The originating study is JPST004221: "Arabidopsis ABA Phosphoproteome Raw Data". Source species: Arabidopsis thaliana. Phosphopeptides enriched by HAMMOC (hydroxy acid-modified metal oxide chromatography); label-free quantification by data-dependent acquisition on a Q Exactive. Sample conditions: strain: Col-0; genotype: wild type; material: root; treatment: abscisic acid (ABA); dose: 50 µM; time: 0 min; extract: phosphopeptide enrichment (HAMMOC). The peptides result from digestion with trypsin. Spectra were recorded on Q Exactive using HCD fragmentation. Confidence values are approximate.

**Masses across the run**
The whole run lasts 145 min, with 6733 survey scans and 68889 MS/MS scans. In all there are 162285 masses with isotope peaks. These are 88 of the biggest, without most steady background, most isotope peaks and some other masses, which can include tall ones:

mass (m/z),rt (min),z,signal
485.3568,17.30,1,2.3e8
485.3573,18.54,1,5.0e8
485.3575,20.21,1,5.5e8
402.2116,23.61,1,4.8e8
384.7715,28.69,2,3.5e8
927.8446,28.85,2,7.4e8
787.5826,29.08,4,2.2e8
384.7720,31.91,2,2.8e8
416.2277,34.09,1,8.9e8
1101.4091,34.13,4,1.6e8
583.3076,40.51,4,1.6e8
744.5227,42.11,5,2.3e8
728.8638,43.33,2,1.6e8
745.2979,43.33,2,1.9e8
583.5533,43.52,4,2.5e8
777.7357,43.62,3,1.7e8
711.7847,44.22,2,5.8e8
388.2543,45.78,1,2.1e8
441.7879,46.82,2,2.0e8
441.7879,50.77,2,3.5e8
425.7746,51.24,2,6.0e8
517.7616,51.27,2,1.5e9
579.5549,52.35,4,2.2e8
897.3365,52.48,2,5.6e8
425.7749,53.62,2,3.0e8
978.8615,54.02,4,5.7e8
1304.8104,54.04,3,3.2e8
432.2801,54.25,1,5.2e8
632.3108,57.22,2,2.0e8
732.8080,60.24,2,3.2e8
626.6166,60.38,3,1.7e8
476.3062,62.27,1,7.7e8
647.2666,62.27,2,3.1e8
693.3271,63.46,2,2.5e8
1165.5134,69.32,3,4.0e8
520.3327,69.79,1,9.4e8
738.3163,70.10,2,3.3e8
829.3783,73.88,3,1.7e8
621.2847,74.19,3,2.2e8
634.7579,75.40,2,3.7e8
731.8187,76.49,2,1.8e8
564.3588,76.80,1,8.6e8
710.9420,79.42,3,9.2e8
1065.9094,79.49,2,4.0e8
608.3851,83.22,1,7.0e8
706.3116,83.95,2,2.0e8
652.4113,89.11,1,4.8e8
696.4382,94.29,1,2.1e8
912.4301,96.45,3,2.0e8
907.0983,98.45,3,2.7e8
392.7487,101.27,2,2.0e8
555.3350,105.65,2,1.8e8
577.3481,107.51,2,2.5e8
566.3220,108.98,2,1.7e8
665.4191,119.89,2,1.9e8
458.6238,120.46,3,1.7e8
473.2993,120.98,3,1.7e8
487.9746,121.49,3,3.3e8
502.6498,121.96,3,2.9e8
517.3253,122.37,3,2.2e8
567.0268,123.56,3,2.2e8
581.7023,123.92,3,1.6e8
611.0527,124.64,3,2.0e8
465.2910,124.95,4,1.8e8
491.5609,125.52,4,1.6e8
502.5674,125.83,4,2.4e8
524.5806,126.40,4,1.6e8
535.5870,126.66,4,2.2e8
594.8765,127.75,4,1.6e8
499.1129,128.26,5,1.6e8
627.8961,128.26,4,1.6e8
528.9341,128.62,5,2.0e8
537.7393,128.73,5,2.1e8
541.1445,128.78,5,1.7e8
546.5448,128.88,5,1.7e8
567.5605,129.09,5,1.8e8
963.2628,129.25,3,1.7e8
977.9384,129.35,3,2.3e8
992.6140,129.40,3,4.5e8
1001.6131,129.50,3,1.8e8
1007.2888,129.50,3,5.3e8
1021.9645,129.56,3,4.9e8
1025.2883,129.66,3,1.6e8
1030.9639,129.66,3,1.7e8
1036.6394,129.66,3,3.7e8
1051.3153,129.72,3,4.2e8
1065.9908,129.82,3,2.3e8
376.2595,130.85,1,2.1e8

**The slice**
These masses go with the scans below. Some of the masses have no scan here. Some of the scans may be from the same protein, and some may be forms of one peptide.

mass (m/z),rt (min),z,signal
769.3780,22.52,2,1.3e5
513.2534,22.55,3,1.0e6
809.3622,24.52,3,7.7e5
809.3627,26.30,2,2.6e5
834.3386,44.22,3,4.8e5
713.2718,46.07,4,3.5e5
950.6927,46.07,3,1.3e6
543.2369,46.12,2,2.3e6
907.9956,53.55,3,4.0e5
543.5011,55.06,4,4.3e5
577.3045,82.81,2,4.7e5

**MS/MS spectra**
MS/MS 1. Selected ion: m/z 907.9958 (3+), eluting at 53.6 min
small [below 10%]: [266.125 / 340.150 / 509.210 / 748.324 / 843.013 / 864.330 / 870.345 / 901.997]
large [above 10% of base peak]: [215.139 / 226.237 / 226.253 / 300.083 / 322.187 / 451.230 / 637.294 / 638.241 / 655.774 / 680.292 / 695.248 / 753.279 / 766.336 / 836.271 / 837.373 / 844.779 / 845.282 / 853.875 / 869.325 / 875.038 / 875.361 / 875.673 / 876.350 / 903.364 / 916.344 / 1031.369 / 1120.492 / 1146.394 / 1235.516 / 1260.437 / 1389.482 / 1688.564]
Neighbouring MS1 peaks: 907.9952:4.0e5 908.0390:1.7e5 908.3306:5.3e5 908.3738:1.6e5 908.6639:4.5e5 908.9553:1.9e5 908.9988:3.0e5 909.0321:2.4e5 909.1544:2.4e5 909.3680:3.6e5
Labelled peaks: y2 +FR 322.19 | y3 +E 451.23 | y5 +GE 637.29 | y6 +E 766.34 | y7 +A 837.37 | b2 +HQ 266.13 | b5 +DGA 509.21 | b7 +ED 753.28 | b8 +Y 916.34 | b9 +D 1031.37 | b10 +D 1146.39 | b11 +N 1260.44 | b12 +E 1389.48 | b12^2+ 695.25 | y6-18 748.32 | y10-98 1120.49 | y11-98 1235.52 | b15-98 1688.56 | b15-98^2+ 844.78 | prec-18^3+ 902.00 | b15-98^2+ M+1 845.28
Candidate peptides:
#1 HQDGAEDYDDNEDDS(+79.97)VAEGEEFR, probability 99%
Source protein: Diacylglycerol kinase 5 (DGK5, Q9C5E5)

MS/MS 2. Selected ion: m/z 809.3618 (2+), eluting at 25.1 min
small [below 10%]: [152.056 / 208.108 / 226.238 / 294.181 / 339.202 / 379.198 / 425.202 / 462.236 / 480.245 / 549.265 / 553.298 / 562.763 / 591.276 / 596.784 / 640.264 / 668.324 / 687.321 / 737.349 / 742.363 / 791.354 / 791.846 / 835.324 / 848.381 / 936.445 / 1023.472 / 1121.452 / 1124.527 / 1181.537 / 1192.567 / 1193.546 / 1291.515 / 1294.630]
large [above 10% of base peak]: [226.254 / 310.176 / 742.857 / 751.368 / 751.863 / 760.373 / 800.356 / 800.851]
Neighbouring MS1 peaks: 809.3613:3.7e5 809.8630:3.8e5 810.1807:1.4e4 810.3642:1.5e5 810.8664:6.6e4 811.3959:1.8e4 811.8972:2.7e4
Labelled peaks: y2 +YK 310.18 | y3 +D 425.20 | y4 +K 553.30 | y5 +D 668.32 | y6 +S(+79.97) 835.32 | y9 +SAQ 1121.45 | y11^2+ +GT 640.26 | b3 +QPI 339.20 | y6-98 737.35 | y8-98 936.45 | y9-98 1023.47 | y10-98 1124.53 | y10-98^2+ 562.76 | y11-98 1181.54 | y11-98^2+ 591.28 | y12-98 1294.63 | b2-18 208.11 | b4-17 379.20 | b5-17 480.25 | b12-17 1291.52 | b13-98^2+ 687.32 | prec-98^2+ 760.37 | prec-18^2+ 800.36 | prec-17^2+ 800.85
Candidate peptides:
#1 QPIGTSAQS(+79.97)DKDYK, probability 98%
Source protein: Aquaporin PIP1-2 (PIP1-2, Q06611) (or a close relative)

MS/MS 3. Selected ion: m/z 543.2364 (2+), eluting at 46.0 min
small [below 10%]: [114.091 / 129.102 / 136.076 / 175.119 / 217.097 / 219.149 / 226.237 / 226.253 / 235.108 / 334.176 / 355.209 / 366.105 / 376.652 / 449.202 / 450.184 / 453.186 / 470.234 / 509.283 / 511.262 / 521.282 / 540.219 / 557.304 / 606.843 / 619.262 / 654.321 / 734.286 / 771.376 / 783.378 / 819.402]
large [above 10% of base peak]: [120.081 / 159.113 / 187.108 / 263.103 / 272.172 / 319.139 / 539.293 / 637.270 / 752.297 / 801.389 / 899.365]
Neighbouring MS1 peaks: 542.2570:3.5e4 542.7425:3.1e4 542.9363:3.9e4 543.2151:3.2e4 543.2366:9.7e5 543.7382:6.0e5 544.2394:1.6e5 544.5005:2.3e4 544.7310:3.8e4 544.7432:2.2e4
Labelled peaks: y1 +R 175.12 | y2 +P 272.17 | y3 +T(+79.97) 453.19 | y4 +S 540.22 | y5 +P 637.27 | y5^2+ 319.14 | y6 +D 752.30 | y6^2+ 376.65 | y7 +F 899.37 | y7^2+ 450.18 | b2 +SV 187.11 | b3 +F 334.18 | b4 +D 449.20 | y3-98 355.21 | y5-98 539.29 | y5-18 619.26 | y6-98 654.32 | y6-18 734.29 | y7-98 801.39 | a2 159.11 | int. FD-28 235.11 | int. FD 263.10 | int. PST(+79.97) 366.11 | imm(F) 120.08
Candidate peptides:
#1 SVFDPST(+79.97)PR, probability 99%
Source protein: Diacylglycerol kinase 5 (DGK5, Q9C5E5)

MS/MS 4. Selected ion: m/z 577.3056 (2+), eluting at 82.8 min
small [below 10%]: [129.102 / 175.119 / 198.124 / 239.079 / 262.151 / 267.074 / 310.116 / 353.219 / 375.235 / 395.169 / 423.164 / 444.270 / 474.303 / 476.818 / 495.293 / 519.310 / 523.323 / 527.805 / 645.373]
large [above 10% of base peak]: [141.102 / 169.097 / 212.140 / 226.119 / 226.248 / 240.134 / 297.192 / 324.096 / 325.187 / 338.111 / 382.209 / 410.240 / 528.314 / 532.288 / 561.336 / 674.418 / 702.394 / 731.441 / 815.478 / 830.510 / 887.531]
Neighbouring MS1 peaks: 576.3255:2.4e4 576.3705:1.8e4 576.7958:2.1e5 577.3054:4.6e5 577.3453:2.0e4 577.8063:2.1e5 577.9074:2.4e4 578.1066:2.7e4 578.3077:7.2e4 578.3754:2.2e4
Labelled peaks: y1 +R 175.12 | y2 +S 262.15 | y3 +I 375.24 | y4 +V 474.30 | y5 +S 561.34 | y6 +L 674.42 | y7 +G 731.44 | y8 +V 830.51 | y9 +G 887.53 | y9^2+ 444.27 | b2 +S(+79.97)V 267.07 | b3 +G 324.10 | b4 +V 423.16 | b2-98 169.10 | b3-98 226.12 | b4-98 325.19 | b5-98 382.21 | b6-98 495.29 | a2 239.08 | a4 395.17 | prec-98^2+ 528.31
Candidate peptides:
#1 S(+79.97)VGVGLSVISR, probability 99%
Source protein: Myosin-3 (VIII-A, F4I507)

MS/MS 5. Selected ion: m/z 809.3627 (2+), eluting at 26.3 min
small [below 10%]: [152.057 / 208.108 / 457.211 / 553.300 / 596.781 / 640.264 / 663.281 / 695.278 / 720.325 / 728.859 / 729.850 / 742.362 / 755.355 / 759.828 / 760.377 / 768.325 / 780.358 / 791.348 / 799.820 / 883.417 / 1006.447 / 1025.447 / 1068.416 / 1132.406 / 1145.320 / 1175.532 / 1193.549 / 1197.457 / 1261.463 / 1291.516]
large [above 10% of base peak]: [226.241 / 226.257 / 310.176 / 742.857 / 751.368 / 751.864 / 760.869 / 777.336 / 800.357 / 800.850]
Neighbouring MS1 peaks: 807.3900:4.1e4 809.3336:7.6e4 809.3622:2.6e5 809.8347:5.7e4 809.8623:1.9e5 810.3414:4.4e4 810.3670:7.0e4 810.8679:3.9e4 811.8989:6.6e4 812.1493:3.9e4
Same precursor as scan 2. A modification may sit on another residue here, which would move the fragments between the two sites. Recurring here: scan 2's y2, y4 and y11^2+.
Labelled peaks: y2 +YK 310.18 | y4 +KD 553.30 | y6 +SD 755.36 | y7 +Q 883.42 | y11^2+ 640.26 | b2-18 208.11 | b12-17 1291.52 | prec-98^2+ 760.38 | prec-18^2+ 800.36 | prec-17^2+ 800.85
Candidate peptides:
#1 QPIGTS(+79.97)AQSDKDYK, probability 65%
#2 QPIGT(+79.97)SAQSDKDYK, probability 25%
The fragments leave the site open.
Source protein: Aquaporin PIP1-2 (PIP1-2, Q06611) (or a close relative)

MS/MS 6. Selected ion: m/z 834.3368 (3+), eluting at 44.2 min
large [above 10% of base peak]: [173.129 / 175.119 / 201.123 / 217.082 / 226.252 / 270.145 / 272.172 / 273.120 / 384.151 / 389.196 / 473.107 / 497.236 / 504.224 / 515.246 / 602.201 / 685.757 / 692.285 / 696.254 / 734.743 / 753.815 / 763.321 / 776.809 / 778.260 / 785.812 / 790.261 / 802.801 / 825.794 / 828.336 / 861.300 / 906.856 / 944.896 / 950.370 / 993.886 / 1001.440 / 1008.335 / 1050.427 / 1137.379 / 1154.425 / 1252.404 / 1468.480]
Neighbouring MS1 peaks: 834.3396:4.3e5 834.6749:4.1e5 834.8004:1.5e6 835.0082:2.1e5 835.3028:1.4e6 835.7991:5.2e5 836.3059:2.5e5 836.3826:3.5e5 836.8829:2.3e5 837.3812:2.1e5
Labelled peaks: y1 +R 175.12 | y2 +P 272.17 | y5 +PC(+57.02)S(+79.97) 696.25 | y15^2+ 906.86 | y16^2+ +S 950.37 | y17^2+ +S 993.89 | y18^2+ +L 1050.43 | b4 273.12 | b6 +EL 515.25 | y17-98^2+ 944.90 | y18-98^2+ 1001.44 | b5-18 384.15 | b6-18 497.24 | prec-18^3+ 828.34
Candidate peptides:
#1 GAGSELSSSEAEAYHSNQPC(+57.02)S(+79.97)PR, probability 85%
Source protein: Uncharacterized protein (C24_LOCUS16202, A0A5S9XMF4)

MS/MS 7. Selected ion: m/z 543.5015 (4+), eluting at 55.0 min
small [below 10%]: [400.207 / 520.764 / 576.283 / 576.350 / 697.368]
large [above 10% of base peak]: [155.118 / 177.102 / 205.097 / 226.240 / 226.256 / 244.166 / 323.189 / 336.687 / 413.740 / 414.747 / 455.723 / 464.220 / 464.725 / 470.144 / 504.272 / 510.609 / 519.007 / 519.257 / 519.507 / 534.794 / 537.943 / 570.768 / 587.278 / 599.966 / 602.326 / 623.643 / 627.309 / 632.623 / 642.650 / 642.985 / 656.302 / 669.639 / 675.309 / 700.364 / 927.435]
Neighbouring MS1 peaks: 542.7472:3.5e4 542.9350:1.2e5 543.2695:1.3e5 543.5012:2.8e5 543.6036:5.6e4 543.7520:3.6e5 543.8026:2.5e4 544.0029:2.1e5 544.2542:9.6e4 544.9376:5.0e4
Labelled peaks: y7^2+ 400.21 | y8^2+ +E 464.73 | y10^2+ +PD 570.77 | y11^2+ +I 627.31 | y16^3+ 632.62 | y17^3+ +A 656.30 | y18^3+ +G 675.31 | b2 +FG 205.10 | y8-18^2+ 455.72 | a2 177.10 | prec-98^4+ 519.01 | prec-98^4+ M+1 519.26 | prec-98^4+ M+2 519.51
Candidate peptides:
#1 FGAADT(+79.97)FKIPDEGEHSNKK, probability 90%
Source protein: Diacylglycerol kinase 5 (DGK5, Q9C5E5)

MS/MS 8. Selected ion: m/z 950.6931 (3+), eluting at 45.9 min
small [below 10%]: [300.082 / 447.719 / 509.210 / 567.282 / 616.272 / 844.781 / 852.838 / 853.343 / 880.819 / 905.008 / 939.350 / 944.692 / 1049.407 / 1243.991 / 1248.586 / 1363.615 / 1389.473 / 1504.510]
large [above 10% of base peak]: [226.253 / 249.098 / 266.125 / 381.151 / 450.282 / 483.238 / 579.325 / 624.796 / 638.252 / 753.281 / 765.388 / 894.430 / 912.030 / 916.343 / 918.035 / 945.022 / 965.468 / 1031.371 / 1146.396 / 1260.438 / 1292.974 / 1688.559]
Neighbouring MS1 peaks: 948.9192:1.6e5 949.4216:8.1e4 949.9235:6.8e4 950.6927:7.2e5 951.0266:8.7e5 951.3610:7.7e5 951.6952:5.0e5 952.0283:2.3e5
Against scan 1, the neutral mass is about 128.09 Da heavier. Shared peaks include that scan's b2, b5, b7, b8, b9, b10, b11 and b12. Moved by the same mass: that scan's y2 to 450.28 (y3 here), y3 to 579.33 (y4 here), y5 to 765.39 (y6 here), y6 to 894.43 (y7 here), y7 to 965.47 (y8 here).
Labelled peaks: y3 +FRK 450.28 | y4 +E 579.33 | y6 +GE 765.39 | y7 +E 894.43 | y7^2+ 447.72 | y8 +A 965.47 | y8^2+ 483.24 | y10^2+ +S(+79.97)V 616.27 | y14^2+ 852.84 | y17^2+ +YDD 1049.41 | y22^2+ 1292.97 | y23^3+ +Q 905.01 | b2 +HQ 266.13 | b3 +D 381.15 | b5 +GA 509.21 | b6 +E 638.25 | b7 +D 753.28 | b8 +Y 916.34 | b9 +D 1031.37 | b10 +D 1146.40 | b11 +N 1260.44 | b12 +E 1389.47 | b13 +D 1504.51 | y10-98^2+ 567.28 | y11-98 1248.59 | y11-98^2+ 624.80 | y12-98 1363.62 | y22-98^2+ 1243.99 | b2-17 249.10 | b15-98 1688.56 | b15-98^2+ 844.78 | prec-98^3+ 918.04 | prec-18^3+ 944.69 | prec-17^3+ 945.02 | y14^2+ M+1 853.34
Candidate peptides:
#1 HQDGAEDYDDNEDDS(+79.97)VAEGEEFRK, probability 99%
Source protein: Diacylglycerol kinase 5 (DGK5, Q9C5E5)

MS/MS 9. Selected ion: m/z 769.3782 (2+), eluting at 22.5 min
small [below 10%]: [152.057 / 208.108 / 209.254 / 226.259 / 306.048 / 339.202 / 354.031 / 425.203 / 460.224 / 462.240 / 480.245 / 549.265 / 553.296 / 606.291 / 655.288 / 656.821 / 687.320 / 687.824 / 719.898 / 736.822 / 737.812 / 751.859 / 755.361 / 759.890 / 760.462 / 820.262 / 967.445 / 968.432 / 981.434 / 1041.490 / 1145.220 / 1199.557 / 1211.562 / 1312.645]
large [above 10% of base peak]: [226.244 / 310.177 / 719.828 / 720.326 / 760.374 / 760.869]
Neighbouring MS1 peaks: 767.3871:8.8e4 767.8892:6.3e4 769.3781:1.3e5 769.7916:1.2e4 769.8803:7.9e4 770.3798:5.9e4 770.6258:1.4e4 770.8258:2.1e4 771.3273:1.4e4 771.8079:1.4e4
Compared with scan 2, the neutral mass is about 79.97 Da lighter. Shared peaks include that scan's b3, y2, y3 and y4. Moved by the same mass: that scan's y6 to 755.36, y9 to 1041.49.
Labelled peaks: y2 +YK 310.18 | y3 +D 425.20 | y4 +K 553.30 | y6 +SD 755.36 | y9 +SAQ 1041.49 | y11 +GT 1199.56 | y12 +I 1312.65 | y12^2+ 656.82 | b3 +QPI 339.20 | b2-18 208.11 | b5-17 480.25 | b10-18 967.45 | b10-17 968.43 | b12-17 1211.56 | b12-17^2+ 606.29 | b13-18^2+ 687.32 | b13-17^2+ 687.82 | prec-18^2+ 760.37 | prec-17^2+ 760.87
Candidate peptides:
#1 QPIGTSAQSDKDYK, probability 99%
Source protein: Aquaporin PIP1-2 (PIP1-2, Q06611) (or a close relative)

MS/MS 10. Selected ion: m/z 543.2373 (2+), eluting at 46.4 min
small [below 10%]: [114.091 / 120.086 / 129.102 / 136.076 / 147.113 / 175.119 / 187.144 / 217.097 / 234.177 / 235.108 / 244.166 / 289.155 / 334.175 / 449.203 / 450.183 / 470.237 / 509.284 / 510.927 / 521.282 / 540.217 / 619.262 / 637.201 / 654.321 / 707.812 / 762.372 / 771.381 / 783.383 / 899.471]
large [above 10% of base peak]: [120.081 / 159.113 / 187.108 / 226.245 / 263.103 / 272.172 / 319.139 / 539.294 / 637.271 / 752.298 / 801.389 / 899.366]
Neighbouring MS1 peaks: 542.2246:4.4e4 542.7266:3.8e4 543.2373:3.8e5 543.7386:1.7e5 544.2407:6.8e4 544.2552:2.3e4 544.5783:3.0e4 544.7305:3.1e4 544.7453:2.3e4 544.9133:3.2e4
The same precursor as scan 3 and at about the same time. The peaks in common include that scan's y1, y2, y4, y5, y5^2+, y6, y7 and y7^2+.
Labelled peaks: y1 +R 175.12 | y2 +P 272.17 | y4 +ST(+79.97) 540.22 | y5 +P 637.27 | y5^2+ 319.14 | y6 +D 752.30 | y7 +F 899.37 | y7^2+ 450.18 | b2 +SV 187.11 | b3 +F 334.18 | b4 +D 449.20 | y5-98 539.29 | y5-18 619.26 | y6-98 654.32 | y7-98 801.39 | a2 159.11 | int. FD-28 235.11 | int. FD 263.10 | imm(F) 120.08
Candidate peptides:
#1 SVFDPST(+79.97)PR, probability 85%
#2 SVFDPS(+79.97)TPR, probability 15%
The fragments leave the site open.
Source protein: Diacylglycerol kinase 5 (DGK5, Q9C5E5)

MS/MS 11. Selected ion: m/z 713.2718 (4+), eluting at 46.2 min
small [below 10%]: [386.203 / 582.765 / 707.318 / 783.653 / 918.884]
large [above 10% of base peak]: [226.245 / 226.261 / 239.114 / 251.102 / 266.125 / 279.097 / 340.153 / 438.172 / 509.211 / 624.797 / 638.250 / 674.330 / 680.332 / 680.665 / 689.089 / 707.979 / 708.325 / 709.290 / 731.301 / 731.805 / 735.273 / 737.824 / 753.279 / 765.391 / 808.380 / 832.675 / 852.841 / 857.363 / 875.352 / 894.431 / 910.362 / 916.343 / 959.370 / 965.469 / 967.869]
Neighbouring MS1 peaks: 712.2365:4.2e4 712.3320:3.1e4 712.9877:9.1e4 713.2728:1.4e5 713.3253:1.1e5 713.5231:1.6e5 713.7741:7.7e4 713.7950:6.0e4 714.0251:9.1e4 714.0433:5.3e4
Same neutral mass as scan 8, in a different charge state and at about the same time. Shared peaks include that scan's b5, b6, b7, b8, y6, y7, y8 and y14^2+.
Labelled peaks: y6 765.39 | y7 +E 894.43 | y8 +A 965.47 | y12^2+ 731.30 | y14^2+ +NE 852.84 | y15^2+ +D 910.36 | y16^2+ +D 967.87 | b2 +HQ 266.13 | b4 +DG 438.17 | b5 +A 509.21 | b6 +E 638.25 | b7 +D 753.28 | b8 +Y 916.34 | y11-98^2+ 624.80 | y16-98^2+ 918.88 | b7-18 735.27 | int. DY-28 251.10 | int. DY 279.10 | y12^2+ M+1 731.81
Candidate peptides:
#1 HQDGAEDYDDNEDDS(+79.97)VAEGEEFRK, probability 99%
Source protein: Diacylglycerol kinase 5 (DGK5, Q9C5E5)

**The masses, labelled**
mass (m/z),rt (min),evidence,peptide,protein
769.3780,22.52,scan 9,QPIGTSAQSDKDYK,PIP1-2 (or a close relative)
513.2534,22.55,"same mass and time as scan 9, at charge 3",QPIGTSAQSDKDYK,PIP1-2 (or a close relative)
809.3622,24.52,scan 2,QPIGTSAQS(+79.97)DKDYK,PIP1-2 (or a close relative)
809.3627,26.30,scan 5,QPIGTS(+79.97)AQSDKDYK (site uncertain),PIP1-2 (or a close relative)
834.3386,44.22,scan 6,GAGSELSSSEAEAYHSNQPC(+57.02)S(+79.97)PR,Uncharacterized protein (A0A5S9XMF4)
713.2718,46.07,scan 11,HQDGAEDYDDNEDDS(+79.97)VAEGEEFRK,DGK5
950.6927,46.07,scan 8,HQDGAEDYDDNEDDS(+79.97)VAEGEEFRK,DGK5
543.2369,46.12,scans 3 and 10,SVFDPST(+79.97)PR,DGK5
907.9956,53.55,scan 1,HQDGAEDYDDNEDDS(+79.97)VAEGEEFR,DGK5
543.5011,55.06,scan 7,FGAADT(+79.97)FKIPDEGEHSNKK,DGK5
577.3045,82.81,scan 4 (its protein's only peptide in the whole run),S(+79.97)VGVGLSVISR,VIII-A (rests on one peptide)

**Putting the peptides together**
- Scans 1, 3, 7, 8, 10 and 11: 4 peptides of Diacylglycerol kinase 5 (DGK5, Q9C5E5). These scans cover residues 440-491 of its 509 residues.